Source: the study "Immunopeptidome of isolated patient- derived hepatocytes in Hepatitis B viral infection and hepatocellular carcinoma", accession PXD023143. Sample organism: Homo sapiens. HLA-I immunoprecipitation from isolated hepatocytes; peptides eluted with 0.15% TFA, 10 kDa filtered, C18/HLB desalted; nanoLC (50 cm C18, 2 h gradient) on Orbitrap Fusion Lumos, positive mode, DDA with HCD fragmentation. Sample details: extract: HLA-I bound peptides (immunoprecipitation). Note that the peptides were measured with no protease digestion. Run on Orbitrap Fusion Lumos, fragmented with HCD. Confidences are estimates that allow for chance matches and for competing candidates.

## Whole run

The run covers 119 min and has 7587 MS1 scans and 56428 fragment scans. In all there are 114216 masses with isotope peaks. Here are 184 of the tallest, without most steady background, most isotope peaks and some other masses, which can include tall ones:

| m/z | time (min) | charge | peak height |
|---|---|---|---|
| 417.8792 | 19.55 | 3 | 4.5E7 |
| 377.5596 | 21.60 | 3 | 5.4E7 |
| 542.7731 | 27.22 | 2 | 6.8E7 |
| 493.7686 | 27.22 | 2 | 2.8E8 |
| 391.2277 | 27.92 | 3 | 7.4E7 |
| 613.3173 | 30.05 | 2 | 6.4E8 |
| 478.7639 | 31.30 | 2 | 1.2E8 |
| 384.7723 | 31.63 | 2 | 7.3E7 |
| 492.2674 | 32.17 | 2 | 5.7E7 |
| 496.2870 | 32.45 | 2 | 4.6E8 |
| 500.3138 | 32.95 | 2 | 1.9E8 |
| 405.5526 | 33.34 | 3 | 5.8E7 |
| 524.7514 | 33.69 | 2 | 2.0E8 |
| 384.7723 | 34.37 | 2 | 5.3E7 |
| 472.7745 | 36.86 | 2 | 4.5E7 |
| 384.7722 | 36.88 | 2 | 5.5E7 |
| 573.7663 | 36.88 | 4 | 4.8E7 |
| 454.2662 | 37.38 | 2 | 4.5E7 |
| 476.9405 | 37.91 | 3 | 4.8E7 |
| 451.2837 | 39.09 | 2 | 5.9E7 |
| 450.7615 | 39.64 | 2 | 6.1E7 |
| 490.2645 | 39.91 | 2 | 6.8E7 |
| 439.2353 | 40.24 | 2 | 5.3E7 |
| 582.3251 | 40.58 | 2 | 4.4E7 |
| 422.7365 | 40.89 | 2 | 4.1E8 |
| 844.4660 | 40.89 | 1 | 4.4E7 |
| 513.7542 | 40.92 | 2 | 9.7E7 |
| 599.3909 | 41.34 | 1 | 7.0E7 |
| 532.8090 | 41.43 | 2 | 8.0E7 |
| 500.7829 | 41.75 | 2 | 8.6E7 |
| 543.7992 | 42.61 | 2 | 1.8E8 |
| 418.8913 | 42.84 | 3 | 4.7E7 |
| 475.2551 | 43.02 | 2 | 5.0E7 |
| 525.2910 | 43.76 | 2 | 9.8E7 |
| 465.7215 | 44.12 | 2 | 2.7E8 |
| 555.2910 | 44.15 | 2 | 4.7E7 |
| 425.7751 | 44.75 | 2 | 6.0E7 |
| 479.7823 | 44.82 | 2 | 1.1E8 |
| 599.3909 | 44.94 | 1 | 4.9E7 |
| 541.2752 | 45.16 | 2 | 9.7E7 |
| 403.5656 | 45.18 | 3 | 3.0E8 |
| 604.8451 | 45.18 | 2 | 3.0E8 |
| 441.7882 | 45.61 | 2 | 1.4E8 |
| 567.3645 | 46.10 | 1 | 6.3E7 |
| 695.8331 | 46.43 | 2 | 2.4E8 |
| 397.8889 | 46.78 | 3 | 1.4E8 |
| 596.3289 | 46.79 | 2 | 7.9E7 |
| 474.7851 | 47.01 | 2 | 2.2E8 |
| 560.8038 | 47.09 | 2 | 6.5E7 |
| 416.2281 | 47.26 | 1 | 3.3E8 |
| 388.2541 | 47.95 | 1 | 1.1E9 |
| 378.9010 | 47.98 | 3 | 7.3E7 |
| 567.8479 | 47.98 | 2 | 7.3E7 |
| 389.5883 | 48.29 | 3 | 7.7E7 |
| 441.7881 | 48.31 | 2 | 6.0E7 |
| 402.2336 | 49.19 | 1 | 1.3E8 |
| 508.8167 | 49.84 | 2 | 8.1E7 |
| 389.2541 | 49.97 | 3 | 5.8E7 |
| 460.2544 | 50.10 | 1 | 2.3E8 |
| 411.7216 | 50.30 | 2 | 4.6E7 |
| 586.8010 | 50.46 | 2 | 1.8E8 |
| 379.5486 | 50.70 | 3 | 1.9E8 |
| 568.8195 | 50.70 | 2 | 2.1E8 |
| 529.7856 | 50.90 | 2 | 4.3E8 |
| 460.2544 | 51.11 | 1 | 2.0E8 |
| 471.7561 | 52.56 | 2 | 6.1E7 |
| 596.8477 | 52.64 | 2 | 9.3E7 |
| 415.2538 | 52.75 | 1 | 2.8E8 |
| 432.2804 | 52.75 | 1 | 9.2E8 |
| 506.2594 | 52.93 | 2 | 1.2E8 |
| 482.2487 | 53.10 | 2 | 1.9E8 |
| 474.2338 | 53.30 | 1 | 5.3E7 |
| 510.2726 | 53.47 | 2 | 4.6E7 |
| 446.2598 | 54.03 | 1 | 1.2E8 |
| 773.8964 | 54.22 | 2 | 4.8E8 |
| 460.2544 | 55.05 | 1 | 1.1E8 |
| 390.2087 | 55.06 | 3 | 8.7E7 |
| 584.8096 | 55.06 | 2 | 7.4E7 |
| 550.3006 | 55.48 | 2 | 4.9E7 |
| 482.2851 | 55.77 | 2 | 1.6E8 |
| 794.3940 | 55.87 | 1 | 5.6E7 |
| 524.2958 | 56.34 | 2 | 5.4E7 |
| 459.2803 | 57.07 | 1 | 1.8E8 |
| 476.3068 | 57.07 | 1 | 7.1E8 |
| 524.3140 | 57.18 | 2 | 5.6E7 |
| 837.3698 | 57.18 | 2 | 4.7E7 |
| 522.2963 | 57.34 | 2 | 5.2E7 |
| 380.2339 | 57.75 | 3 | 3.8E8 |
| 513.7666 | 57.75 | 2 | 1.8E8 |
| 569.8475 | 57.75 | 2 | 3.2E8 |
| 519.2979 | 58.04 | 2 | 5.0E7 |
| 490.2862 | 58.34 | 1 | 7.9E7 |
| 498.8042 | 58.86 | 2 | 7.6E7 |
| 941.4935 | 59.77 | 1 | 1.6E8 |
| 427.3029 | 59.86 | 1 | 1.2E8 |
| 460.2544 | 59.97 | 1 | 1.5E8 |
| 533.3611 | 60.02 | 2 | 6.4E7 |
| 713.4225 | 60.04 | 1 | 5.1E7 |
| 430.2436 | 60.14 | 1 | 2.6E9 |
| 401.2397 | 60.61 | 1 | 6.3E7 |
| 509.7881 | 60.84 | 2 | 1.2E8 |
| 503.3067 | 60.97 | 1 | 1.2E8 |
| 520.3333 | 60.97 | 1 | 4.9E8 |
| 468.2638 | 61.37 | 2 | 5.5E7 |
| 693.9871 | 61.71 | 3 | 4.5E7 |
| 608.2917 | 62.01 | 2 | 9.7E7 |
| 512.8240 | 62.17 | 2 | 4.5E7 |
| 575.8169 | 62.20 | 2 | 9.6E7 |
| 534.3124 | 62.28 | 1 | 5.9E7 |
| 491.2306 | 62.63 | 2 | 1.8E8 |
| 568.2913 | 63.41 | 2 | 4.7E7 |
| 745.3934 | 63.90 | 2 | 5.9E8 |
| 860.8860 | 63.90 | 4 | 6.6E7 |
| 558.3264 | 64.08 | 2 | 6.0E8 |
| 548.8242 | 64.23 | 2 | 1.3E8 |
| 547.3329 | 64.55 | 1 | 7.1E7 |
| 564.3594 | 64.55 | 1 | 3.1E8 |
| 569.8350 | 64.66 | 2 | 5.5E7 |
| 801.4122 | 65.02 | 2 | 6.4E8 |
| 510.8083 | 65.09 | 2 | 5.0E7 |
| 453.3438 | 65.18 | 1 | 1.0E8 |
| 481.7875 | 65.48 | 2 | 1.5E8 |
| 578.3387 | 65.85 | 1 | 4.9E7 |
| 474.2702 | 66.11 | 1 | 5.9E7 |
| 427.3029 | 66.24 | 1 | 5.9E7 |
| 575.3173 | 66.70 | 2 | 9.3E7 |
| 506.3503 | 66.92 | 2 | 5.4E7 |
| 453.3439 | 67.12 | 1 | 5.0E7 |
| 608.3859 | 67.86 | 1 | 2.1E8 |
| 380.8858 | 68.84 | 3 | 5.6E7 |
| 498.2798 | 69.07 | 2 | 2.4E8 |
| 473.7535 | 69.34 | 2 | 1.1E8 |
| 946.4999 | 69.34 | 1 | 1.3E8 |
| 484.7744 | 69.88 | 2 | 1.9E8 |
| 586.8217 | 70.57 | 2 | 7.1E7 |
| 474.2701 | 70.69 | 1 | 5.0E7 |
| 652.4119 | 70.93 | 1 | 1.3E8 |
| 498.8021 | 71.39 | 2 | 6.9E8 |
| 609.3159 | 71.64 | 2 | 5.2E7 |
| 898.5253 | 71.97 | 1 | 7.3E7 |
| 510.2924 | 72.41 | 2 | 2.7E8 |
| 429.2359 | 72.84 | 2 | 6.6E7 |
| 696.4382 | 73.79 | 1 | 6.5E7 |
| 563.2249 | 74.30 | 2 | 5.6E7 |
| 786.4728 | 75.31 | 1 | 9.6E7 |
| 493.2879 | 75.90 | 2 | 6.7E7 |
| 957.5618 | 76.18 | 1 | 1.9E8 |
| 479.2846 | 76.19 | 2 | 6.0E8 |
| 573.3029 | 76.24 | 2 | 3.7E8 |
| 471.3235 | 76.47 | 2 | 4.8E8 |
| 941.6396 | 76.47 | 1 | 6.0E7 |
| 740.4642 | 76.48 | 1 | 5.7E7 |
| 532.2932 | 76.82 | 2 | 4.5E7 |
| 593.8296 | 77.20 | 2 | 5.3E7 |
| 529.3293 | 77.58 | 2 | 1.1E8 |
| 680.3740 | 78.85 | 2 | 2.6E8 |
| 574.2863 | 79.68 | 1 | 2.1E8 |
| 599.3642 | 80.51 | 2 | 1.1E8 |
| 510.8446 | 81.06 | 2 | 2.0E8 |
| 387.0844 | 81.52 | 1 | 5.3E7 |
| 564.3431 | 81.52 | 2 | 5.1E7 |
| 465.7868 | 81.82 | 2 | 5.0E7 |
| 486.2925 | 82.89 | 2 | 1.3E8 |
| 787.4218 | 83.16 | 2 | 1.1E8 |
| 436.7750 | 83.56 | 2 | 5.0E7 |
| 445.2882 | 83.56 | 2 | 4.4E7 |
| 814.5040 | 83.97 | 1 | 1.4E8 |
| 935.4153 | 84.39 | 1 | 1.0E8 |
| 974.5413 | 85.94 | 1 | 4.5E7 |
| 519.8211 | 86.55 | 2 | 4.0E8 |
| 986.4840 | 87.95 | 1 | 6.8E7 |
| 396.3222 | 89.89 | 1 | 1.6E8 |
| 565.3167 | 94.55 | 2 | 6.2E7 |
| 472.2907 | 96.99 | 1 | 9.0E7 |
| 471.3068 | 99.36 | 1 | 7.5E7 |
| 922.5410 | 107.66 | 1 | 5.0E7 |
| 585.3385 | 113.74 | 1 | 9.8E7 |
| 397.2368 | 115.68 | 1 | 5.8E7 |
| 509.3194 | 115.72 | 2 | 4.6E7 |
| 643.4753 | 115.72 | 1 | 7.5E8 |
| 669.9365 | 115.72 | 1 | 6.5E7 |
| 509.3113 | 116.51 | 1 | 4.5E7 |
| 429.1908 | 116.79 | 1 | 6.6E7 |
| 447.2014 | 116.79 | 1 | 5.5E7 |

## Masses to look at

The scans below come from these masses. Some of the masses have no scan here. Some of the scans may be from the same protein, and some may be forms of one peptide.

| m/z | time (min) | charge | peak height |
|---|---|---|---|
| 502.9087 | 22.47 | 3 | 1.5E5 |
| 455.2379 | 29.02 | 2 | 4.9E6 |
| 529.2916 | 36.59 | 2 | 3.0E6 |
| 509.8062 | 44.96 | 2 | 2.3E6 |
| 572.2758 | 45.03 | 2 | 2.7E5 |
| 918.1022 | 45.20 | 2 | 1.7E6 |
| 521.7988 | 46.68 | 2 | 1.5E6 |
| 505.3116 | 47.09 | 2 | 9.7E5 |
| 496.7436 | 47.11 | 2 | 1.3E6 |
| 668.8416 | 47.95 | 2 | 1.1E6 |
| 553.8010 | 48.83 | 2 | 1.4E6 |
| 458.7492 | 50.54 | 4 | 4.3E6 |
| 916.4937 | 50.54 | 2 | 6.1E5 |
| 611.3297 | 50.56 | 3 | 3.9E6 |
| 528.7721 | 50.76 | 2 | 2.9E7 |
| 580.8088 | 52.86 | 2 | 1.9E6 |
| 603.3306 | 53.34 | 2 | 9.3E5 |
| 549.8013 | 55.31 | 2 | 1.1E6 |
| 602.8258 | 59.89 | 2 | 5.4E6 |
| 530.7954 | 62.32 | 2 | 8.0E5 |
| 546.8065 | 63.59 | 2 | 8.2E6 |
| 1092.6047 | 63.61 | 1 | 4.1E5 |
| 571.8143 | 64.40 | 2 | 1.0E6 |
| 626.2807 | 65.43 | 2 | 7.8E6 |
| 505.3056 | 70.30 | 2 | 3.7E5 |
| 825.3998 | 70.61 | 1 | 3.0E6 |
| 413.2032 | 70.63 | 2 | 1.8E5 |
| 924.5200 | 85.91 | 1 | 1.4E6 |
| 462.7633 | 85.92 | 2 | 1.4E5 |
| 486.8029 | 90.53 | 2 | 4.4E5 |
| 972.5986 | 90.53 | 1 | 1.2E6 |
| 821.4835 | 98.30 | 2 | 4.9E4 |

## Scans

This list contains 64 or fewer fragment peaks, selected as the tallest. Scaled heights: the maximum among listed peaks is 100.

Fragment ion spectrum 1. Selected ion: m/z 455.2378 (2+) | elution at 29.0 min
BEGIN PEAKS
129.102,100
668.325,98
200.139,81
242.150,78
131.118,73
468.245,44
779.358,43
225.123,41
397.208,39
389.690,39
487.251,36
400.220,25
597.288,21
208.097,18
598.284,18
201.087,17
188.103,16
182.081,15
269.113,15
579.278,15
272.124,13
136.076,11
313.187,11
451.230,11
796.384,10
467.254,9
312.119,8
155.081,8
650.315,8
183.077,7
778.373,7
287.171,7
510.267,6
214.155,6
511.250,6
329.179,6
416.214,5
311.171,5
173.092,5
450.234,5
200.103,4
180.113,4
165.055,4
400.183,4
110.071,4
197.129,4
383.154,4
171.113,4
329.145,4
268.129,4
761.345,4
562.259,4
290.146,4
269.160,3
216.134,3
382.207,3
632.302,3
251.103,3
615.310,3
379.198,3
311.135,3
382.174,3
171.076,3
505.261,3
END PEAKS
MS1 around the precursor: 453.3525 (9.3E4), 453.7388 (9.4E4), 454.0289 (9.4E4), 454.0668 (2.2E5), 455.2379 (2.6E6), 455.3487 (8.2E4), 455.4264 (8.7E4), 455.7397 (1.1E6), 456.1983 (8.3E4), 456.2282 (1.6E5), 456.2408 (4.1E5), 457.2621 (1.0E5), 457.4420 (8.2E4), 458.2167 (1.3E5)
Ranked matches:
#1 LQAEAKSY, confident
Source protein: Apolipoprotein A-II (APOA2, P02652)
Peak assignments:
182.08 → y1
269.11 → y2
397.21 → y3
468.25 → y4
597.29 → y5
668.33 → y6
796.38 → y7
242.15 → b2
313.19 → b3
251.10 → y2-H2O
379.20 → y3-H2O
450.23 → y4-H2O
579.28 → y5-H2O
290.15 → y5-H2O²⁺
650.32 → y6-H2O
778.37 → y7-H2O
779.36 → y7-NH3
389.69 → y7-H2O²⁺
225.12 → b2-NH3
214.16 → a2
173.09 → AE-CO internal
183.08 → AE-H2O internal
200.10 → QA internal
200.14 → AK internal
201.09 → AE internal
216.13 → KS internal
269.16 → AKS-H2O internal
272.12 → AEA internal
287.17 → AKS internal
311.14 → QAE-H2O internal
311.17 → EAK-H2O internal
329.15 → QAE internal
329.18 → EAK internal
400.18 → QAEA internal
400.22 → AEAK internal
416.21 → EAKS internal
136.08 → imm(Y)

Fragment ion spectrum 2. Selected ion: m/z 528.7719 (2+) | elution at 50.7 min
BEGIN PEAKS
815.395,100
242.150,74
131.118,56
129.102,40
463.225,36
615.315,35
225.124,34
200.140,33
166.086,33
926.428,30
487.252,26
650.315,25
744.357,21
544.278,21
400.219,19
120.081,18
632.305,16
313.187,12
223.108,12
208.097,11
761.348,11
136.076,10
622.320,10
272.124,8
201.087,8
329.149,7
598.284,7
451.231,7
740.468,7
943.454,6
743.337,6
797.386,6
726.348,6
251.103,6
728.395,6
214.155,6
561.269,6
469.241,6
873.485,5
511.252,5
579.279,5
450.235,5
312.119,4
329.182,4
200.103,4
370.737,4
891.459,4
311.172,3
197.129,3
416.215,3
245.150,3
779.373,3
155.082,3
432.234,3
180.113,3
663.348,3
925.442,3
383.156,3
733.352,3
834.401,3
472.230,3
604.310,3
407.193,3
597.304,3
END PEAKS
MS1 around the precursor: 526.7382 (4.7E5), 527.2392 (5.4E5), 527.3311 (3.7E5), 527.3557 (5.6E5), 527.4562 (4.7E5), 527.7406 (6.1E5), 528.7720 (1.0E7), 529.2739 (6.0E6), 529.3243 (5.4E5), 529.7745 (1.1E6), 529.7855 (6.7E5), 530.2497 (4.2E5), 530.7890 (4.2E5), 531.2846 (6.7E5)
Against scan 1, the neutral mass is about 147.07 Da heavier. The peaks in common include scan 1's b2 and b3. Moved by the same mass: scan 1's y1 to 329.15 (y2 here), y3 to 544.28 (y4 here), y4 to 615.32 (y5 here), y5 to 744.36 (y6 here), y6 to 815.40 (y7 here).
Ranked matches:
#1 LQAEAKSYF, confident
Source protein: Apolipoprotein A-II (APOA2, P02652)
Peak assignments:
166.09 → y1
329.15 → y2
544.28 → y4
615.32 → y5
744.36 → y6
815.40 → y7
943.45 → y8
472.23 → y8²⁺
242.15 → b2
313.19 → b3
728.40 → b7
891.46 → b8
597.30 → y5-H2O
598.28 → y5-NH3
726.35 → y6-H2O
797.39 → y7-H2O
925.44 → y8-H2O
926.43 → y8-NH3
463.23 → y8-H2O²⁺
225.12 → b2-NH3
214.16 → a2
200.10 → QA internal
200.14 → AK internal
201.09 → AE internal
223.11 → SY-CO internal
251.10 → SY internal
272.12 → AEA internal
311.17 → EAK-H2O internal
329.18 → EAK internal
400.22 → AEAK internal
416.22 → EAKS internal
450.24 → AKSY internal
120.08 → imm(F)
136.08 → imm(Y)

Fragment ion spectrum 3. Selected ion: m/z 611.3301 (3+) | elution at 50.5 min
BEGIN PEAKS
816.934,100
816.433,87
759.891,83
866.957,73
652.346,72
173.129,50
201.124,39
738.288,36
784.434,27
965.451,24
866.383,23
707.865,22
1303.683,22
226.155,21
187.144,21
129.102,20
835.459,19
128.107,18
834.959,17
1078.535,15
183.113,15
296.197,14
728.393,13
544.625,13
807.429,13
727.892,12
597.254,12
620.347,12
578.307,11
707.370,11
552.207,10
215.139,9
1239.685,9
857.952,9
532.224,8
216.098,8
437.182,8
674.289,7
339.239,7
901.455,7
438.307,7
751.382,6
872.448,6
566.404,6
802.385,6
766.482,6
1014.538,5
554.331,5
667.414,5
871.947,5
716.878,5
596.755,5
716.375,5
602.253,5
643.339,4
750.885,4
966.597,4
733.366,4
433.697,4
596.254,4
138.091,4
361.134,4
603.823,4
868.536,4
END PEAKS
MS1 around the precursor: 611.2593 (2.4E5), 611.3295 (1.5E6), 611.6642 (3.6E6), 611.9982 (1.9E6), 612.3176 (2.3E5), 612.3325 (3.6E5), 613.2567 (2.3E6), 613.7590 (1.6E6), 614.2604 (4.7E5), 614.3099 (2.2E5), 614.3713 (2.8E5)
Ranked matches:
#1 VTLSQPKIVKWDRDM(+15.99), confident
Source protein: Beta-2-microglobulin (B2M, P61769)
Peak assignments:
437.18 → y3
552.21 → y4
738.29 → y5
866.38 → y6
433.70 → y6²⁺
965.45 → y7
1078.54 → y8
603.82 → y9²⁺
1303.68 → y10
652.35 → y10²⁺
716.38 → y11²⁺
759.89 → y12²⁺
816.43 → y13²⁺
544.63 → y13³⁺
866.96 → y14²⁺
578.31 → y14³⁺
201.12 → b2
966.60 → b9
674.29 → y5-CH4SO
361.13 → y5-NH3²⁺
802.39 → y6-CH4SO
901.46 → y7-CH4SO
1014.54 → y8-CH4SO
1239.69 → y10-CH4SO
620.35 → y10-CH4SO²⁺
643.34 → y10-H2O²⁺
707.37 → y11-H2O²⁺
707.87 → y11-NH3²⁺
727.89 → y12-CH4SO²⁺
750.89 → y12-H2O²⁺
751.38 → y12-NH3²⁺
784.43 → y13-CH4SO²⁺
807.43 → y13-H2O²⁺
834.96 → y14-CH4SO²⁺
857.95 → y14-H2O²⁺
183.11 → b2-H2O
296.20 → b3-H2O
173.13 → a2
187.14 → TL-CO internal
215.14 → TL internal
216.10 → SQ internal
226.16 → PK internal
339.24 → PKI internal
438.31 → PKIV internal
566.40 → PKIVK internal
716.88 → y11²⁺ M+1
728.39 → y12-CH4SO²⁺ M+1
816.93 → y13²⁺ M+1
835.46 → y14-CH4SO²⁺ M+1

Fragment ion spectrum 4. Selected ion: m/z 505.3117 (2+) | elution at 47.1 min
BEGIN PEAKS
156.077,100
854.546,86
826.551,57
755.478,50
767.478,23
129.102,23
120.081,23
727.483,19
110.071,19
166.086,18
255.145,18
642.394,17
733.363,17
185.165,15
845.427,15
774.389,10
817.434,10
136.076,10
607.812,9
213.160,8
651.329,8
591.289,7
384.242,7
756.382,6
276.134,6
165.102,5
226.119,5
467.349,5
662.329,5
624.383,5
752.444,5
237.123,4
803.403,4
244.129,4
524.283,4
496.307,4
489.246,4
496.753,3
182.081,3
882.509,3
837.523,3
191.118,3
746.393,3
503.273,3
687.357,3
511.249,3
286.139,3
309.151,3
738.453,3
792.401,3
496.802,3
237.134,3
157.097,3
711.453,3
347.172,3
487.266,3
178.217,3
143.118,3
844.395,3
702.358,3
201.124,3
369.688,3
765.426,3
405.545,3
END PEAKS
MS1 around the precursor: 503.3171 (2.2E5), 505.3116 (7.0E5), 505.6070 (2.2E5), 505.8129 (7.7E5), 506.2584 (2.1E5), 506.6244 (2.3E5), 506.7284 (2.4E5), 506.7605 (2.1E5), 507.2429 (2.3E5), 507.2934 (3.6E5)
Ranked matches:
#1 RLLASTLVH, fairly confident
Source protein: Bcl-2-associated transcription factor 1 (BCLAF1, Q9NYF8)
Peak assignments:
156.08 → y1
255.15 → y2
642.39 → b6
755.48 → b7
854.55 → b8
237.13 → y2-H2O
624.38 → b6-H2O
738.45 → b7-NH3
837.52 → b8-NH3
727.48 → a7
826.55 → a8
496.31 → precursor-H2O²⁺
496.80 → precursor-NH3²⁺
185.17 → LV-CO internal
213.16 → LV internal
110.07 → imm(H)
Likely also present: AFRQPSSAF (2+, m/z 505.76): y1 166.09, y2 237.12, b4 503.27, b6 687.36, b7 774.39, y7 792.40, b8 845.43

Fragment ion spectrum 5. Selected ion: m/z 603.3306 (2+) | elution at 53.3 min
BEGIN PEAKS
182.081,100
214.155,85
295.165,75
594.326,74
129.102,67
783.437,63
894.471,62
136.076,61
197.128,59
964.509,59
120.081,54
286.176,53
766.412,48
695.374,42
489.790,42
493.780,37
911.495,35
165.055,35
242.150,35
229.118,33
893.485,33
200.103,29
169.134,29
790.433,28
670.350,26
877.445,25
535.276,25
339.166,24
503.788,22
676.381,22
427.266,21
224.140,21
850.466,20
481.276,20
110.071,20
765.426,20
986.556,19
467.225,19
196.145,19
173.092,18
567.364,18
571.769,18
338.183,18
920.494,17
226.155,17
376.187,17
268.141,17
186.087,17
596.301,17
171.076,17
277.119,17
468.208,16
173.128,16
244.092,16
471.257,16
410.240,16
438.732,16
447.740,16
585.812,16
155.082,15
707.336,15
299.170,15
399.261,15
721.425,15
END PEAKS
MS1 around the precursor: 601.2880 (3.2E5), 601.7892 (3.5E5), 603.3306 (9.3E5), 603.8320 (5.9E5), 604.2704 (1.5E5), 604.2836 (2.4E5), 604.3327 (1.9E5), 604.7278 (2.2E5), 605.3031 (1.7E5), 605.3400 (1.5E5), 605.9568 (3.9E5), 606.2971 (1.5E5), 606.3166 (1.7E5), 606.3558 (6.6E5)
Ranked matches:
#1 QLNEKVAQLY, confident
Source protein: Lanosterol 14-alpha demethylase (CYP51A1, Q16850)
Peak assignments:
182.08 → y1
295.17 → y2
721.43 → y6
850.47 → y7
964.51 → y8
242.15 → b2
783.44 → b7
911.50 → b8
224.14 → b2-H2O
338.18 → b3-H2O
339.17 → b3-NH3
467.23 → b4-H2O
468.21 → b4-NH3
596.30 → b5-NH3
695.37 → b6-NH3
765.43 → b7-H2O
766.41 → b7-NH3
893.49 → b8-H2O
894.47 → b8-NH3
447.74 → b8-NH3²⁺
503.79 → b9-H2O²⁺
214.16 → a2
594.33 → precursor-H2O²⁺
200.10 → AQ internal
244.09 → NE internal
299.17 → VAQ internal
427.27 → KVAQ internal
471.26 → NEKV internal
136.08 → imm(Y)

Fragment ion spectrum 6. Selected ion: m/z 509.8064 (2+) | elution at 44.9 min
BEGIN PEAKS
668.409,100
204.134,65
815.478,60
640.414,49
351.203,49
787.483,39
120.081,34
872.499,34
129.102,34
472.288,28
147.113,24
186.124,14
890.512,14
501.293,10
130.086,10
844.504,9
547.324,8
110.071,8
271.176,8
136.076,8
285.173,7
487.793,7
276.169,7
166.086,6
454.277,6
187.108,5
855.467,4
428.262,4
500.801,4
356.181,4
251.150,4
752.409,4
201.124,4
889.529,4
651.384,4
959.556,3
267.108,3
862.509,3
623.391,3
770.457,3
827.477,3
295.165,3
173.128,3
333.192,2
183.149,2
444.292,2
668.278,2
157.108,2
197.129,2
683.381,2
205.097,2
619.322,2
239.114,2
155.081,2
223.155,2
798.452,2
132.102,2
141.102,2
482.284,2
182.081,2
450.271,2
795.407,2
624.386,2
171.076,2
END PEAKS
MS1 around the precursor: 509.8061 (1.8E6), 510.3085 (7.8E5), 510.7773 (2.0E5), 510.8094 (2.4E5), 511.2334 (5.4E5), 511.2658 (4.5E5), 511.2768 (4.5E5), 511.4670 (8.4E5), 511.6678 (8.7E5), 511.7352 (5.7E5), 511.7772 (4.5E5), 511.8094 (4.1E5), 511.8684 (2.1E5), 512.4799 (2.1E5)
Ranked matches:
#1 RLTTPVFGK, confident
Source protein: Lanosterol 14-alpha demethylase (CYP51A1, Q16850)
Peak assignments:
147.11 → y1
204.13 → y2
351.20 → y3
450.27 → y4
547.32 → y5
862.51 → y8
472.29 → b4
285.17 → b5²⁺
668.41 → b6
815.48 → b7
872.50 → b8
129.10 → y1-H2O
130.09 → y1-NH3
186.12 → y2-H2O
187.11 → y2-NH3
333.19 → y3-H2O
454.28 → b4-H2O
276.17 → b5-H2O²⁺
651.38 → b6-NH3
798.45 → b7-NH3
855.47 → b8-NH3
444.29 → a4
640.41 → a6
787.48 → a7
844.50 → a8
500.80 → precursor-H2O²⁺
501.29 → precursor-NH3²⁺
197.13 → PV internal
205.10 → FG internal
120.08 → imm(F)

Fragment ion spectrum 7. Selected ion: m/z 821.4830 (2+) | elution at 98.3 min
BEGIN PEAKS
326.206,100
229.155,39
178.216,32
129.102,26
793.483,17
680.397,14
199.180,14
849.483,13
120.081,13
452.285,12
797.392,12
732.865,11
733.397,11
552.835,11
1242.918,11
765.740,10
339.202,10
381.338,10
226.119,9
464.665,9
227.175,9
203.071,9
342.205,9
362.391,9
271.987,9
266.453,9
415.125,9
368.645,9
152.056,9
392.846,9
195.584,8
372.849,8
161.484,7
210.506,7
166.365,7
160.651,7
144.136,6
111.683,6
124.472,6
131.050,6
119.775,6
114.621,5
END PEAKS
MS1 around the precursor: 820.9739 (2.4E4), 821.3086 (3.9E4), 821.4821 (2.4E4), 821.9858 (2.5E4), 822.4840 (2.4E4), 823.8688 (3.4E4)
Ranked matches:
#1 ILLDPGALPALQNPPI, fairly confident
Source protein: Transforming growth factor beta receptor type 3 (TGFBR3, Q03167)
Peak assignments:
229.16 → y2
326.21 → y3
849.48 → y8
227.18 → b2
680.40 → b7
793.48 → b8
199.18 → a2
226.12 → PGA internal
339.20 → PGAL internal

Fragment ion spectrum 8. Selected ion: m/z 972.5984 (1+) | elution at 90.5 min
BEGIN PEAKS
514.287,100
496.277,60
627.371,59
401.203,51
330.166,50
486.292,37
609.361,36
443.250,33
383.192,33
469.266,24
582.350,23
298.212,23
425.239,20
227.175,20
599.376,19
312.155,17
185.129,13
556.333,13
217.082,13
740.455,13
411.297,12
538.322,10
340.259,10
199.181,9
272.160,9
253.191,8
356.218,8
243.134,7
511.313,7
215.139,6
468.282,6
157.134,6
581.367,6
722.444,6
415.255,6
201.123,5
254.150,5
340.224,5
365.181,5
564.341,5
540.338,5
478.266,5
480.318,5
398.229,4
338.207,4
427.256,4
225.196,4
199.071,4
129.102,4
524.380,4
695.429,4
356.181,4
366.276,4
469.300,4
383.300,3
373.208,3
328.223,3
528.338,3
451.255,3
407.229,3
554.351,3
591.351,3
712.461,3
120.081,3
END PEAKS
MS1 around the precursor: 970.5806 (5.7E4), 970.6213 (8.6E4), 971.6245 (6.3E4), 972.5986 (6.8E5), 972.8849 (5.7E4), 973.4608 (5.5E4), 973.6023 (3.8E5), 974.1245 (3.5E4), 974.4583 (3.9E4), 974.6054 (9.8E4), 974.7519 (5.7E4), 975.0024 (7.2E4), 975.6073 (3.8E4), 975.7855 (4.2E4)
Ranked matches:
#1 ALSELIILT, confident
Source protein: Lanosterol 14-alpha demethylase (CYP51A1, Q16850)
Peak assignments:
185.13 → b2
272.16 → b3
401.20 → b4
514.29 → b5
627.37 → b6
740.46 → b7
215.14 → y2-H2O
328.22 → y3-H2O
383.19 → b4-H2O
496.28 → b5-H2O
609.36 → b6-H2O
722.44 → b7-H2O
157.13 → a2
373.21 → a4
486.29 → a5
599.38 → a6
712.46 → a7
199.07 → SE-H2O internal
199.18 → LI-CO internal
201.12 → LS internal
217.08 → SE internal
227.18 → LI internal
243.13 → EL internal
312.16 → LSE-H2O internal
330.17 → LSE internal
338.21 → ELI-H2O internal
340.26 → LII internal
356.22 → ELI internal
443.25 → LSEL internal
469.30 → ELII internal

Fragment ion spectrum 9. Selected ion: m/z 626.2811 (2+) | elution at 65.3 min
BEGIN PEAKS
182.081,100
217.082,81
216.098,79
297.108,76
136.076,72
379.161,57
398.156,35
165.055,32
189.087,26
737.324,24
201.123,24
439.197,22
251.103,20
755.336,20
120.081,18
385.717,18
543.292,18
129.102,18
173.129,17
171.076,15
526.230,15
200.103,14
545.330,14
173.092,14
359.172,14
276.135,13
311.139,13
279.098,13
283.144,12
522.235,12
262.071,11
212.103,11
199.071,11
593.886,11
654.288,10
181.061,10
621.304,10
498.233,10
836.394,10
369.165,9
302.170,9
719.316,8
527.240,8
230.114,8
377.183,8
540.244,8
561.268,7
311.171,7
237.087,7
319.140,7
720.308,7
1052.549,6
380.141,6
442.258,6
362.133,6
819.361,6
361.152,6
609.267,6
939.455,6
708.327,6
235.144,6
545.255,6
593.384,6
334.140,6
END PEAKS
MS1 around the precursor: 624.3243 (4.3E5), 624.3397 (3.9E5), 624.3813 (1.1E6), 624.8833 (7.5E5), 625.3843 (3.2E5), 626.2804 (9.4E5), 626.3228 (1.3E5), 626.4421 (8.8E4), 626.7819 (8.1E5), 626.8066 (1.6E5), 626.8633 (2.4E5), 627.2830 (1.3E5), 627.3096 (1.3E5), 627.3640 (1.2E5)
Ranked matches:
#1 SQYFQTVTDY, confident
Source protein: Apolipoprotein A-II (APOA2, P02652)
Peak assignments:
182.08 → y1
297.11 → y2
398.16 → y3
216.10 → b2
379.16 → b3
526.23 → b4
654.29 → b5
755.34 → b6
279.10 → y2-H2O
199.07 → b2-NH3
361.15 → b3-H2O
362.13 → b3-NH3
737.32 → b6-H2O
836.39 → b7-H2O
498.23 → a4
173.13 → TV-CO internal
189.09 → TD-CO internal
201.12 → TV internal
212.10 → QT-H2O internal
217.08 → TD internal
230.11 → QT internal
276.14 → FQ internal
283.14 → YF-CO internal
302.17 → TVT internal
311.14 → YF internal
359.17 → FQT-H2O internal
377.18 → FQT internal
439.20 → QYF internal
540.24 → YFQT internal
120.08 → imm(F)
136.08 → imm(Y)

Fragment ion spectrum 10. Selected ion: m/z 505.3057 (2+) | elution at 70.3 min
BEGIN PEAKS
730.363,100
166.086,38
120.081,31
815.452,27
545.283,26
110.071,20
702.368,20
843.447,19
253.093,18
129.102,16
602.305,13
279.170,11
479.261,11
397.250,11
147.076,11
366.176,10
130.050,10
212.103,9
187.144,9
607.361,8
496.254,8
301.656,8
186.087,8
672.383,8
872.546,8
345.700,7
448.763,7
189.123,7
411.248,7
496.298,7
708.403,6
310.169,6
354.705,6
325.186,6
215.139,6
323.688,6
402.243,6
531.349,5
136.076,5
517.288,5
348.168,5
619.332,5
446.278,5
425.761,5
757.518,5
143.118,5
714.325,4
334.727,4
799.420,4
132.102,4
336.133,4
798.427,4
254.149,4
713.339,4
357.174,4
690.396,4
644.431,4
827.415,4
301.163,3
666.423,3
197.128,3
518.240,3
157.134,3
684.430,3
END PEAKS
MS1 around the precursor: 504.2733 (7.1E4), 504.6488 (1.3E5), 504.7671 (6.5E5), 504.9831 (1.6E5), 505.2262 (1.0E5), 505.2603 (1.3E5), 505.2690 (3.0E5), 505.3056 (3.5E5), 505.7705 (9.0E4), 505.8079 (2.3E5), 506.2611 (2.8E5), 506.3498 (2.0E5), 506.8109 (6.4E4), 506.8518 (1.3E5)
Ranked matches:
#1 HDLLKTIGL, confident
Source protein: Zinc finger protein 318 (ZNF318, Q5VUA4)
Peak assignments:
132.10 → y1
189.12 → y2
531.35 → y5
644.43 → y6
757.52 → y7
872.55 → y8
253.09 → b2
366.18 → b3
479.26 → b4
607.36 → b5
708.40 → b6
354.71 → b6²⁺
411.25 → b7²⁺
348.17 → b3-H2O
690.40 → b6-H2O
345.70 → b6-H2O²⁺
402.24 → b7-H2O²⁺
496.30 → precursor-H2O²⁺
110.07 → imm(H)

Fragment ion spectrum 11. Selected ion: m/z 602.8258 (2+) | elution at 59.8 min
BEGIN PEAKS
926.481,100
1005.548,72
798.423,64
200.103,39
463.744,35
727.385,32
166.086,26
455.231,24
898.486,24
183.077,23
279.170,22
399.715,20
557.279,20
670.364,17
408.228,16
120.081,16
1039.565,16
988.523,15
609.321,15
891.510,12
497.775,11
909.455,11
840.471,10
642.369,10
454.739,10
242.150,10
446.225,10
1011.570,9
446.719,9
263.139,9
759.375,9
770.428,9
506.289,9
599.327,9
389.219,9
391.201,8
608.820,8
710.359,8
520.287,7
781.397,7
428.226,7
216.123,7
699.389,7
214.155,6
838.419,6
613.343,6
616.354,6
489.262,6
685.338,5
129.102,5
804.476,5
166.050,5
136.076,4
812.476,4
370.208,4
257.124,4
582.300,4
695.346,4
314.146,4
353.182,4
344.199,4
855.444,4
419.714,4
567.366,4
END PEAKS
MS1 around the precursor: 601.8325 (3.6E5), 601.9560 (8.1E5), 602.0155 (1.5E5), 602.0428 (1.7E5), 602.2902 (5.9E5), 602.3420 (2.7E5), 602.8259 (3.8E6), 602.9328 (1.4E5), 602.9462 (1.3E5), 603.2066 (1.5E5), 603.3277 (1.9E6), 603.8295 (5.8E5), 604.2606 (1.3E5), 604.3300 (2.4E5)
Ranked matches:
#1 AQNSRIQQLF, confident
Source protein: Angiopoietin-related protein 4 (ANGPTL4, Q9BY76)
Peak assignments:
166.09 → y1
279.17 → y2
804.48 → y6
891.51 → y7
1005.55 → y8
200.10 → b2
314.15 → b3
557.28 → b5
670.36 → b6
798.42 → b7
399.72 → b7²⁺
926.48 → b8
463.74 → b8²⁺
1039.57 → b9
520.29 → b9²⁺
389.22 → y3-H2O
988.52 → y8-NH3
183.08 → b2-NH3
781.40 → b7-NH3
391.20 → b7-NH3²⁺
909.46 → b8-NH3
454.74 → b8-H2O²⁺
455.23 → b8-NH3²⁺
642.37 → a6
770.43 → a7
898.49 → a8
1011.57 → a9
214.16 → IQ-CO internal
242.15 → IQ internal
257.12 → QQ internal
370.21 → IQQ internal
120.08 → imm(F)

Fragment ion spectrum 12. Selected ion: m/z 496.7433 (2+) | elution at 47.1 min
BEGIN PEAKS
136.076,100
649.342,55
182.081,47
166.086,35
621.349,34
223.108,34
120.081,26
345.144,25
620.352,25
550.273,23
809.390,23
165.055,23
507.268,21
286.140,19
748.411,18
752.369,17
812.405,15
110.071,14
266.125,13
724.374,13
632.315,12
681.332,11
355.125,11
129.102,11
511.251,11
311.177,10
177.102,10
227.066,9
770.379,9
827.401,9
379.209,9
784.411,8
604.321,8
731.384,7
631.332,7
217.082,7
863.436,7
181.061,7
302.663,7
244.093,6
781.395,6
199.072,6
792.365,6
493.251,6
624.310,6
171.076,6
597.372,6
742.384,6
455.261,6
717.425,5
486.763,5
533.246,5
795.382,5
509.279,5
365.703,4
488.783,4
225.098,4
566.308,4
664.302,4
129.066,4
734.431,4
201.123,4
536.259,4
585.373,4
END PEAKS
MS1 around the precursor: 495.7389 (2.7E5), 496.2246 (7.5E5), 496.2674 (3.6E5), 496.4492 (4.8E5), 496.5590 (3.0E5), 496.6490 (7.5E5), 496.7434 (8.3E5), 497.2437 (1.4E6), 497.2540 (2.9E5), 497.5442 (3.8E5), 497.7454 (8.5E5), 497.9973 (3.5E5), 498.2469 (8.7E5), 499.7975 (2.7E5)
Ranked matches:
#1 EDQLRGAGF, confident
Source protein: OCIA domain-containing protein 2 (OCIAD2, Q56VL3)
Peak assignments:
166.09 → y1
223.11 → y2
507.27 → y5
620.35 → y6
748.41 → y7
863.44 → y8
770.38 → b7
827.40 → b8
731.38 → y7-NH3
227.07 → b2-H2O
355.13 → b3-H2O
624.31 → b5-H2O
681.33 → b6-H2O
752.37 → b7-H2O
809.39 → b8-H2O
217.08 → a2
345.14 → a3
742.38 → a7
120.08 → imm(F)

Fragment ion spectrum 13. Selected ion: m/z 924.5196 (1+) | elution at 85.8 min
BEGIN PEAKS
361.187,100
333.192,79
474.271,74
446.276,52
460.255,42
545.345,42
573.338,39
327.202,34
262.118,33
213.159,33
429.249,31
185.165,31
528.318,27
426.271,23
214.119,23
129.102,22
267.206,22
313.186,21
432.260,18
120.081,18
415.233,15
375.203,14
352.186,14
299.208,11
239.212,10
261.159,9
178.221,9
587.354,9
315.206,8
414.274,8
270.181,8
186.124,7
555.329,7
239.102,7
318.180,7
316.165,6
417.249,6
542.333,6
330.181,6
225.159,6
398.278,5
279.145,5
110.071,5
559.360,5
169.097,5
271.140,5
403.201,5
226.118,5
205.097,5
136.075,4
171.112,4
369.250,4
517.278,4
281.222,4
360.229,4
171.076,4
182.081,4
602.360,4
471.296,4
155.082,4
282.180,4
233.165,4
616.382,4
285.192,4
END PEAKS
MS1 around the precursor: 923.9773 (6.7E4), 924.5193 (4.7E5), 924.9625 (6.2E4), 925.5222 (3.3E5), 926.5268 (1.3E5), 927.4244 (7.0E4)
Ranked matches:
#1 VIFGGVIGY, fairly confident
Source protein: Dolichyl-diphosphooligosaccharide--protein glycosyltransferase subunit STT3B (STT3B, Q8TCJ2)
Peak assignments:
182.08 → y1
239.10 → y2
352.19 → y3
213.16 → b2
360.23 → b3
417.25 → b4
474.27 → b5
573.34 → b6
555.33 → b6-H2O
185.17 → a2
446.28 → a5
545.35 → a6
214.12 → GGV internal
262.12 → FGG internal
270.18 → GVI internal
318.18 → IFG internal
327.20 → GGVI internal
361.19 → FGGV internal
375.20 → IFGG internal
120.08 → imm(F)
136.08 → imm(Y)

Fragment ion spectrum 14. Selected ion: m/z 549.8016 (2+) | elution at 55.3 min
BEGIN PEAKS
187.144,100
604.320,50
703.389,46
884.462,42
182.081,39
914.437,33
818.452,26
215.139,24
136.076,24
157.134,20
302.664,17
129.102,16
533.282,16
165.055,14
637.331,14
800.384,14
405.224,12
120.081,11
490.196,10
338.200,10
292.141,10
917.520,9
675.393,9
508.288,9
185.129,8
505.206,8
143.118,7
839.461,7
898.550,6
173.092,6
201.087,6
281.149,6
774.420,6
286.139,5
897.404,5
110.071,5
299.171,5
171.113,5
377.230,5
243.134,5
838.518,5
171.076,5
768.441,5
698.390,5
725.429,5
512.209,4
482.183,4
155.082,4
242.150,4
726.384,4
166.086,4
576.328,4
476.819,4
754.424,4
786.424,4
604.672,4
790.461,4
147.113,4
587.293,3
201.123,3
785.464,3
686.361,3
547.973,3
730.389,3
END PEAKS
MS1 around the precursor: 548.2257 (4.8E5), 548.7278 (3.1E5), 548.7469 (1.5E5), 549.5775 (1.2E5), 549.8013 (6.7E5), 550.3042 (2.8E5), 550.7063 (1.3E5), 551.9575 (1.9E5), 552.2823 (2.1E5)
Ranked matches:
#1 TLPGHIQAVY, fairly confident
Source protein: AP-3 complex subunit delta-1 (AP3D1, O14617)
Peak assignments:
182.08 → y1
281.15 → y2
730.39 → y6
884.46 → y8
215.14 → b2
818.45 → b8
917.52 → b9
187.14 → a2
790.46 → a8
292.14 → PGH internal
299.17 → QAV internal
405.22 → LPGH internal
533.28 → PGHIQ internal
604.32 → PGHIQA internal
110.07 → imm(H)
136.08 → imm(Y)

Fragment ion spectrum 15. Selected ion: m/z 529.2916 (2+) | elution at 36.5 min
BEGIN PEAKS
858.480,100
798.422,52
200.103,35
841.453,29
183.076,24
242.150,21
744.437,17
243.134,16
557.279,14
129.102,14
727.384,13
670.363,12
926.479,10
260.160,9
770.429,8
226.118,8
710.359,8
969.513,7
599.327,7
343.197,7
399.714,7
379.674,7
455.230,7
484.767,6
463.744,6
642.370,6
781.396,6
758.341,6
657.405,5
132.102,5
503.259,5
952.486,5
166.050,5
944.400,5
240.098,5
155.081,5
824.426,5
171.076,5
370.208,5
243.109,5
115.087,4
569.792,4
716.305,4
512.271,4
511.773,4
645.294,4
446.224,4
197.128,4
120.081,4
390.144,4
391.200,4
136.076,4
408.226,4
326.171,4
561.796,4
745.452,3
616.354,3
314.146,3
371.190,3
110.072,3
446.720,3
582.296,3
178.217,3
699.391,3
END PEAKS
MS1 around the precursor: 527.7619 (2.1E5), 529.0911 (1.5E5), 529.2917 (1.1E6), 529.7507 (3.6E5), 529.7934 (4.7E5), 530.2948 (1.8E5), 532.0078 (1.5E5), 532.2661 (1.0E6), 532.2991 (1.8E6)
Against scan 11, the neutral mass is about 147.07 Da lighter. The peaks in common include scan 11's b2, b3, b5, b6, b7, b7²⁺, b8 and b8²⁺. Moved by the same mass: that scan's y2 to 132.10 (y1 here), y6 to 657.41 (y5 here), y7 to 744.44 (y6 here), y8 to 858.48 (y7 here).
Ranked matches:
#1 AQNSRIQQL, confident
Source protein: Angiopoietin-related protein 4 (ANGPTL4, Q9BY76)
Peak assignments:
132.10 → y1
260.16 → y2
657.41 → y5
744.44 → y6
858.48 → y7
200.10 → b2
314.15 → b3
557.28 → b5
670.36 → b6
798.42 → b7
399.71 → b7²⁺
926.48 → b8
463.74 → b8²⁺
242.15 → y2-H2O
243.13 → y2-NH3
370.21 → y3-H2O
371.19 → y3-NH3
841.45 → y7-NH3
969.51 → y8-NH3
484.77 → y8-H2O²⁺
183.08 → b2-NH3
781.40 → b7-NH3
391.20 → b7-NH3²⁺
455.23 → b8-NH3²⁺
642.37 → a6
770.43 → a7
243.11 → QN internal

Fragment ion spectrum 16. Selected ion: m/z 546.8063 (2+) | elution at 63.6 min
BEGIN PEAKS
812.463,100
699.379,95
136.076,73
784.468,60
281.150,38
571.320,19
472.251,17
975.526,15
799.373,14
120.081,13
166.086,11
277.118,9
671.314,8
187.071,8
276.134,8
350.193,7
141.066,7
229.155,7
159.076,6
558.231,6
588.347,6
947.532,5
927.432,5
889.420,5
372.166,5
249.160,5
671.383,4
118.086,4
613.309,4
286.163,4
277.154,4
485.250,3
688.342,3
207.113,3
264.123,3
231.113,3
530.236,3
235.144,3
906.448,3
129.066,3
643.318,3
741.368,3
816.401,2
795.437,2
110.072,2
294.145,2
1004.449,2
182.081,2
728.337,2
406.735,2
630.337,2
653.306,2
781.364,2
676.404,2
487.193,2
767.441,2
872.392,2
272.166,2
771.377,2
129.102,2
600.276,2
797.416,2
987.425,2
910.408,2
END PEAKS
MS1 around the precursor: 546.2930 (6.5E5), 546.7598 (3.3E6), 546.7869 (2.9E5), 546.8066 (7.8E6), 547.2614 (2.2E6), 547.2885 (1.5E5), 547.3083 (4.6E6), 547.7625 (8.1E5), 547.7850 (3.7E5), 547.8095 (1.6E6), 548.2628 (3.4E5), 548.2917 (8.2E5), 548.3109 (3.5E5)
Ranked matches:
#1 RLSDVQIYV, confident
Source protein: Interferon-induced protein with tetratricopeptide repeats 2 (IFIT2, P09913)
Peak assignments:
118.09 → y1
281.15 → y2
472.25 → b4
571.32 → b5
286.16 → b5²⁺
699.38 → b6
350.19 → b6²⁺
812.46 → b7
406.74 → b7²⁺
975.53 → b8
795.44 → b7-NH3
671.38 → a6
784.47 → a7
947.53 → a8
249.16 → IY-CO internal
277.15 → IY internal
136.08 → imm(Y)
Likely also present: ADSFHLQQF (2+, m/z 546.76): y1 166.09, b2 187.07, y2 294.15, b5 558.23, b6 671.31, b7 799.37, y7 906.45, b8 927.43

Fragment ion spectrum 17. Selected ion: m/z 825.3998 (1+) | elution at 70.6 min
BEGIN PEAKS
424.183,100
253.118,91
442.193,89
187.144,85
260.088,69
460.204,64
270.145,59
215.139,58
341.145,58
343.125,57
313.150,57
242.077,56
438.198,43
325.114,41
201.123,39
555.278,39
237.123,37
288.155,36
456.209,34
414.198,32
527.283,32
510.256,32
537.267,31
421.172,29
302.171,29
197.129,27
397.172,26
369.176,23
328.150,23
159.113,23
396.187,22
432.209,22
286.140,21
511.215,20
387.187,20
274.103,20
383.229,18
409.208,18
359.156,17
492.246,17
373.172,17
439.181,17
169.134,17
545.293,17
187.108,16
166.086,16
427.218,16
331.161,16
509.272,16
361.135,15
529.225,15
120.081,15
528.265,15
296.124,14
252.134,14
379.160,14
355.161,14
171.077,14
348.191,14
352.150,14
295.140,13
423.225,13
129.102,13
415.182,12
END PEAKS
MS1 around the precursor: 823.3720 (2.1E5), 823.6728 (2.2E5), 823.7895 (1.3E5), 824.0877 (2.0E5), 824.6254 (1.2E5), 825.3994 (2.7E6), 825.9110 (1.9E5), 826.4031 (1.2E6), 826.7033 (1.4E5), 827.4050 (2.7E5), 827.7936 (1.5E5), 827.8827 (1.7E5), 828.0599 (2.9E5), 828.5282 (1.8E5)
Ranked matches:
#1 GDSVTISF, fairly confident
Source protein: Complement C1r subcomponent-like protein (C1RL, Q9NZP8)
Peak assignments:
166.09 → y1
253.12 → y2
260.09 → b3
359.16 → b4
460.20 → b5
348.19 → y3-H2O
341.15 → b4-H2O
442.19 → b5-H2O
555.28 → b6-H2O
331.16 → a4
432.21 → a5
270.15 → SVT-H2O internal
288.16 → SVT internal
302.17 → TIS internal
120.08 → imm(F)

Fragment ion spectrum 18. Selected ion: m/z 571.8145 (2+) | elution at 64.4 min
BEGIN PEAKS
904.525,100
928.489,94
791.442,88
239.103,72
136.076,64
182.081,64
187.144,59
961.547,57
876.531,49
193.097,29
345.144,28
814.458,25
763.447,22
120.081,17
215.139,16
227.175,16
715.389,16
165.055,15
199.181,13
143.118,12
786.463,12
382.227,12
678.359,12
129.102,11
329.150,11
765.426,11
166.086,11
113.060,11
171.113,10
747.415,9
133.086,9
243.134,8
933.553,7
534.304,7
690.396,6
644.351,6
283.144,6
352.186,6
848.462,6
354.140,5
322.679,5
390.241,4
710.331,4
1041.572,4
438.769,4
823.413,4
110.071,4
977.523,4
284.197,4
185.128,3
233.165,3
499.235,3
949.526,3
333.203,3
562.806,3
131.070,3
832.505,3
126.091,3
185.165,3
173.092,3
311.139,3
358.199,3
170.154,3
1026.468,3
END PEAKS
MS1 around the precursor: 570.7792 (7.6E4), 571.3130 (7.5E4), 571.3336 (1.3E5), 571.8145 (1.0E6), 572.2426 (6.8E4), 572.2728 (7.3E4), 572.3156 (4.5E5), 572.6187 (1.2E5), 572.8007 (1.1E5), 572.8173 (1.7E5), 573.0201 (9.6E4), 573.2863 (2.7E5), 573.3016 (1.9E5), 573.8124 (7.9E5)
Ranked matches:
#1 TLYRSGLLGY, confident
Source protein: Complement C1r subcomponent-like protein (C1RL, Q9NZP8)
Peak assignments:
182.08 → y1
239.10 → y2
352.19 → y3
765.43 → y7
928.49 → y8
1041.57 → y9
215.14 → b2
534.30 → b4
678.36 → b6
791.44 → b7
904.53 → b8
961.55 → b9
747.42 → y7-H2O
187.14 → a2
763.45 → a7
876.53 → a8
933.55 → a9
562.81 → precursor-H2O²⁺
143.12 → GL-CO internal
171.11 → GL internal
199.18 → LL-CO internal
227.18 → LL internal
284.20 → GLL internal
136.08 → imm(Y)

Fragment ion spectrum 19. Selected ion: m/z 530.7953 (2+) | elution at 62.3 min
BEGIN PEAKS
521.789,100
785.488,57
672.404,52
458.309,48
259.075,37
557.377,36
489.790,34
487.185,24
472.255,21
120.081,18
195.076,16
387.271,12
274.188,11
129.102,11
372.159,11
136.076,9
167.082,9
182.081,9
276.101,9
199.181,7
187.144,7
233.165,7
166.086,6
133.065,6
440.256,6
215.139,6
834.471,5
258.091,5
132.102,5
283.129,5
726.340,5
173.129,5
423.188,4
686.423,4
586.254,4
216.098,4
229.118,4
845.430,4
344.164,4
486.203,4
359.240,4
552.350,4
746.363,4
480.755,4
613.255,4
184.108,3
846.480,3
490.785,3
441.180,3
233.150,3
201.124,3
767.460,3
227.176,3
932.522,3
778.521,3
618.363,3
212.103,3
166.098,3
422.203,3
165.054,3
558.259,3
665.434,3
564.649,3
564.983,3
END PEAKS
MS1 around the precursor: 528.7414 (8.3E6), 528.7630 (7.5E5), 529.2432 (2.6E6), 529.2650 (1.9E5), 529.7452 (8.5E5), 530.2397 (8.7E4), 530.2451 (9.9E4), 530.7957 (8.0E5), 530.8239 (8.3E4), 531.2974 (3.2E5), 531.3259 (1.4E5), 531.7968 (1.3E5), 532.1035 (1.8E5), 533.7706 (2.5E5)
Ranked matches:
#1 QM(+15.99)LDVAIRV, confident
Source protein: AP-3 complex subunit delta-1 (AP3D1, O14617)
Peak assignments:
274.19 → y2
387.27 → y3
458.31 → y4
557.38 → y5
672.40 → y6
785.49 → y7
932.52 → y8
276.10 → b2
472.26 → b8²⁺
212.10 → b2-CH4SO
258.09 → b2-H2O
259.08 → b2-NH3
372.16 → b3-NH3
486.20 → b4-H2O
487.19 → b4-NH3
586.25 → b5-NH3
521.79 → precursor-H2O²⁺
201.12 → LD-CO internal
229.12 → LD internal

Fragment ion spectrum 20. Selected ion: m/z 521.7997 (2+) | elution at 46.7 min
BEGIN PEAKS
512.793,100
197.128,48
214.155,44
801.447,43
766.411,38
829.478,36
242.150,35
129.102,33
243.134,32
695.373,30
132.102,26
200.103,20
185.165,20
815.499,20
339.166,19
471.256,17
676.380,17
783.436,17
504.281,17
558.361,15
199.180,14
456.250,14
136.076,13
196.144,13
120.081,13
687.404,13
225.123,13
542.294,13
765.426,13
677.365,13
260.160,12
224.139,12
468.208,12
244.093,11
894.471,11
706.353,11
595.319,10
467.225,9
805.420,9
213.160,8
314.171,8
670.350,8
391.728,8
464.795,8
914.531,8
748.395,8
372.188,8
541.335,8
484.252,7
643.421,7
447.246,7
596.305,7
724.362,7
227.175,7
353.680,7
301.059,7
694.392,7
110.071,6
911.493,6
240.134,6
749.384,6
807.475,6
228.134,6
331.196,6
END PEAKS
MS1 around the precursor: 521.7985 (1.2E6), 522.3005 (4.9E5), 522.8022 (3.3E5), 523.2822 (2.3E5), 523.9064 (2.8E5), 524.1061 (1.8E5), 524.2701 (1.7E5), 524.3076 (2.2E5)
Against scan 5, this peptide measures about 163.06 Da lighter. The peaks in common include that scan's b2, b7 and b8. Shifted by that mass: that scan's y2 to 132.10 (y1 here), y6 to 558.36 (y5 here), y7 to 687.40 (y6 here), y8 to 801.45 (y7 here).
Ranked matches:
#1 QLNEKVAQL, confident
Source protein: Lanosterol 14-alpha demethylase (CYP51A1, Q16850)
Peak assignments:
132.10 → y1
260.16 → y2
331.20 → y3
558.36 → y5
687.40 → y6
801.45 → y7
914.53 → y8
242.15 → b2
783.44 → b7
911.49 → b8
456.25 → b8²⁺
243.13 → y2-NH3
314.17 → y3-NH3
541.34 → y5-NH3
224.14 → b2-H2O
225.12 → b2-NH3
339.17 → b3-NH3
467.23 → b4-H2O
468.21 → b4-NH3
595.32 → b5-H2O
596.31 → b5-NH3
694.39 → b6-H2O
695.37 → b6-NH3
765.43 → b7-H2O
766.41 → b7-NH3
894.47 → b8-NH3
447.25 → b8-H2O²⁺
214.16 → a2
512.79 → precursor-H2O²⁺
200.10 → AQ internal
228.13 → LN internal
244.09 → NE internal
372.19 → NEK internal
471.26 → NEKV internal

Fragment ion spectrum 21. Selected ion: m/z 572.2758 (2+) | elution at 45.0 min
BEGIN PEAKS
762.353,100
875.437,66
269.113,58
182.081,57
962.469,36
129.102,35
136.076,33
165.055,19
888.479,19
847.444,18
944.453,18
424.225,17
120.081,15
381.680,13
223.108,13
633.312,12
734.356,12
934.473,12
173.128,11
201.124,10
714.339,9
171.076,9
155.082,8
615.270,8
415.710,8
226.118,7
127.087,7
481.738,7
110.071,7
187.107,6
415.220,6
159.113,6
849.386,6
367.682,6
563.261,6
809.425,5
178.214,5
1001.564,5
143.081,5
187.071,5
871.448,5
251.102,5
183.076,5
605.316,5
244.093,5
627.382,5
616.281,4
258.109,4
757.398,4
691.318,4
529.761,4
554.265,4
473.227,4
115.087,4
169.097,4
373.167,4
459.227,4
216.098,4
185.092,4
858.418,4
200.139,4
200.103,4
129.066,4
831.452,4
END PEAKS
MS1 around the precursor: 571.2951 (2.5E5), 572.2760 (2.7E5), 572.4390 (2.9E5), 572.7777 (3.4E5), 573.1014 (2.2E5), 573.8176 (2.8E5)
Ranked matches:
#1 AQRYNELSY, confident
Source protein: COP9 signalosome complex subunit 4 (COPS4, Q9BT78)
Peak assignments:
182.08 → y1
269.11 → y2
944.45 → y7
200.10 → b2
633.31 → b5
762.35 → b6
381.68 → b6²⁺
875.44 → b7
962.47 → b8
481.74 → b8²⁺
251.10 → y2-H2O
183.08 → b2-NH3
616.28 → b5-NH3
373.17 → b6-NH3²⁺
858.42 → b7-NH3
473.23 → b8-NH3²⁺
605.32 → a5
734.36 → a6
847.44 → a7
934.47 → a8
173.13 → LS-CO internal
201.12 → LS internal
216.10 → NE-CO internal
244.09 → NE internal
563.26 → RYNE internal
136.08 → imm(Y)

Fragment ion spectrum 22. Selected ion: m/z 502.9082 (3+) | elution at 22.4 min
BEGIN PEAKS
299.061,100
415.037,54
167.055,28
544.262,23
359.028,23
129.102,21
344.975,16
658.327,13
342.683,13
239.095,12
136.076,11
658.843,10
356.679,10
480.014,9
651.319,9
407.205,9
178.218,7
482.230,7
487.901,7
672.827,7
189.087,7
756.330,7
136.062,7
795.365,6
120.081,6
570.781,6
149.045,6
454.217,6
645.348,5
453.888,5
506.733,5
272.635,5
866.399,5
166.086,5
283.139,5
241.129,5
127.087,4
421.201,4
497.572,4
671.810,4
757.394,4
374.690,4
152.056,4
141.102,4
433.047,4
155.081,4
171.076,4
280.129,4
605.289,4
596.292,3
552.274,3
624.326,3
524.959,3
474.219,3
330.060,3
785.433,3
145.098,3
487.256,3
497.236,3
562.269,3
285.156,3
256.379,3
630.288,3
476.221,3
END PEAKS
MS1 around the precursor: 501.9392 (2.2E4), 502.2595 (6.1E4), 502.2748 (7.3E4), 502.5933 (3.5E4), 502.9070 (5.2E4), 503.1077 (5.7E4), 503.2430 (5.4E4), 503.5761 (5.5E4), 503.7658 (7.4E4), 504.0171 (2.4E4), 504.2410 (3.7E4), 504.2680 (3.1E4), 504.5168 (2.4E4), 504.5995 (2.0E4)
Ranked matches:
#1 YSRHPAENGKSNF, confident
Source protein: Beta-2-microglobulin (B2M, P61769)
Peak assignments:
166.09 → y1
280.13 → y2
552.27 → y5
795.37 → y7
866.40 → y8
482.23 → y9²⁺
407.21 → b3
544.26 → b4
272.64 → b4²⁺
356.68 → b6²⁺
421.20 → b7²⁺
506.73 → b9²⁺
570.78 → b10²⁺
562.27 → b10-NH3²⁺
605.29 → b11-H2O²⁺
497.24 → precursor-NH3³⁺
120.08 → imm(F)
136.08 → imm(Y)
497.57 → precursor-NH3³⁺ M+1

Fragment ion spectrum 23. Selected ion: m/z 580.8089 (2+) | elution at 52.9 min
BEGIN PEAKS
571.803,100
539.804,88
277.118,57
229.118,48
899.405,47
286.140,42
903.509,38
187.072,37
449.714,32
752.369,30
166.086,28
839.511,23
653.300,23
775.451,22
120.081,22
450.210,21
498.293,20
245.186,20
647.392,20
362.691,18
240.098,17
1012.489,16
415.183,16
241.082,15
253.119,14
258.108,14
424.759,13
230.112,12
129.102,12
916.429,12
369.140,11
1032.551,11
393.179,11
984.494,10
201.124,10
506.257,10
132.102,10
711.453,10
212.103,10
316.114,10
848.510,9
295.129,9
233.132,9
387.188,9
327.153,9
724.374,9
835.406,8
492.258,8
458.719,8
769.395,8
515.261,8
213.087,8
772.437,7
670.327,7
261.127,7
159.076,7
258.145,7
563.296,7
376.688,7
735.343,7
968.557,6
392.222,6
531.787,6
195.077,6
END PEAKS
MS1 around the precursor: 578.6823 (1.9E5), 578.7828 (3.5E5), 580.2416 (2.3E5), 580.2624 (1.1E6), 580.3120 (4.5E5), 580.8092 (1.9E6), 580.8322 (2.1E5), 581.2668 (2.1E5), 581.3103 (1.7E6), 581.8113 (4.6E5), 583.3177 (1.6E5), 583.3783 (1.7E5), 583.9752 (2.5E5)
Ranked matches:
#1 QEQQRVM(+15.99)LL, confident
Source protein: Receptor-type tyrosine-protein phosphatase epsilon (PTPRE, P23469)
Peak assignments:
132.10 → y1
245.19 → y2
392.22 → y3
647.39 → y5
775.45 → y6
903.51 → y7
1032.55 → y8
258.11 → b2
670.33 → b5
769.40 → b6
916.43 → b7
458.72 → b7²⁺
515.26 → b8²⁺
711.45 → y6-CH4SO
839.51 → y7-CH4SO
968.56 → y8-CH4SO
240.10 → b2-H2O
241.08 → b2-NH3
369.14 → b3-NH3
653.30 → b5-NH3
327.15 → b5-NH3²⁺
752.37 → b6-NH3
376.69 → b6-NH3²⁺
899.41 → b7-NH3
449.71 → b7-H2O²⁺
450.21 → b7-NH3²⁺
1012.49 → b8-NH3
506.26 → b8-H2O²⁺
230.11 → a2
571.80 → precursor-H2O²⁺
233.13 → M(+15.99)L-CO internal
261.13 → M(+15.99)L internal

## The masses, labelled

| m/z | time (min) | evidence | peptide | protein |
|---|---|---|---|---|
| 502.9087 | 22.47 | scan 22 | YSRHPAENGKSNF | B2M |
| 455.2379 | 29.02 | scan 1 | LQAEAKSY | APOA2 |
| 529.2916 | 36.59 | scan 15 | AQNSRIQQL | ANGPTL4 |
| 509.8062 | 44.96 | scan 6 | RLTTPVFGK | CYP51A1 |
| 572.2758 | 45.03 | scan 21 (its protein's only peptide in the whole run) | AQRYNELSY | COPS4 (rests on one peptide) |
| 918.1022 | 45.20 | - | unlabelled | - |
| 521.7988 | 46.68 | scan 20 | QLNEKVAQL | CYP51A1 |
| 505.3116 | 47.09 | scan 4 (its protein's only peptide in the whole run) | RLLASTLVH | BCLAF1 (rests on one peptide) |
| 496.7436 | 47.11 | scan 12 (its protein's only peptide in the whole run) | EDQLRGAGF | OCIAD2 (rests on one peptide) |
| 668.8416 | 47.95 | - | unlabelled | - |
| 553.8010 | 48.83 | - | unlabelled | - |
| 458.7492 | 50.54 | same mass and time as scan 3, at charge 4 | VTLSQPKIVKWDRDM(+15.99) | B2M |
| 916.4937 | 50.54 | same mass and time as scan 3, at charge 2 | VTLSQPKIVKWDRDM(+15.99) | B2M |
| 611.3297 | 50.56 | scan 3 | VTLSQPKIVKWDRDM(+15.99) | B2M |
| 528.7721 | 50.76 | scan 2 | LQAEAKSYF | APOA2 |
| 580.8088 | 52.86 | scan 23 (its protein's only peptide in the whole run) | QEQQRVM(+15.99)LL | PTPRE (rests on one peptide) |
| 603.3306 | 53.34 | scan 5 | QLNEKVAQLY | CYP51A1 |
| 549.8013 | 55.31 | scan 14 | TLPGHIQAVY | AP3D1 |
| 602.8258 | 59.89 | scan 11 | AQNSRIQQLF | ANGPTL4 |
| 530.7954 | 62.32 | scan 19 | QM(+15.99)LDVAIRV | AP3D1 |
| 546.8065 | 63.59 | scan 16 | RLSDVQIYV | IFIT2 |
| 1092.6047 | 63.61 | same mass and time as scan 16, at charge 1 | RLSDVQIYV | IFIT2 |
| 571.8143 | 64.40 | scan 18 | TLYRSGLLGY | C1RL |
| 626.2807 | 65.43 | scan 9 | SQYFQTVTDY | APOA2 |
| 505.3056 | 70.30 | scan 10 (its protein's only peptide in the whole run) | HDLLKTIGL | ZNF318 (rests on one peptide) |
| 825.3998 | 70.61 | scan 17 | GDSVTISF | C1RL |
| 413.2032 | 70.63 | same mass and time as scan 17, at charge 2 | GDSVTISF | C1RL |
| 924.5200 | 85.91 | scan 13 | VIFGGVIGY | STT3B |
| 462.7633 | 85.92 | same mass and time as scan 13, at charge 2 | VIFGGVIGY | STT3B |
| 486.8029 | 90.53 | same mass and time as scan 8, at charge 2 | ALSELIILT | CYP51A1 |
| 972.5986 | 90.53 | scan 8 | ALSELIILT | CYP51A1 |
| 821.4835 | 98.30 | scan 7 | ILLDPGALPALQNPPI | TGFBR3 |

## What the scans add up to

- Scans 1, 2 and 9: 3 peptides of Apolipoprotein A-II (APOA2, P02652). These scans cover residues 35-44 and 57-65 of its 100 residues.
- Scans 3 and 22: 2 peptides of Beta-2-microglobulin (B2M, P61769). These scans cover residues 30-42 and 105-119 of its 119 residues.
- Scans 5, 6, 8 and 20: 4 peptides of Lanosterol 14-alpha demethylase (CYP51A1, Q16850). These scans cover residues 139-147, 203-211 and 224-233 of its 509 residues.
- Scans 11 and 15: 2 peptides of Angiopoietin-related protein 4 (ANGPTL4, Q9BY76). These scans cover residues 111-120 of its 406 residues.
- Scans 14 and 19: 2 peptides of AP-3 complex subunit delta-1 (AP3D1, O14617). These scans cover residues 440-448 and 513-522 of its 1153 residues.
- Scans 17 and 18: 2 peptides of Complement C1r subcomponent-like protein (C1RL, Q9NZP8). These scans cover residues 96-103 and 365-374 of its 487 residues.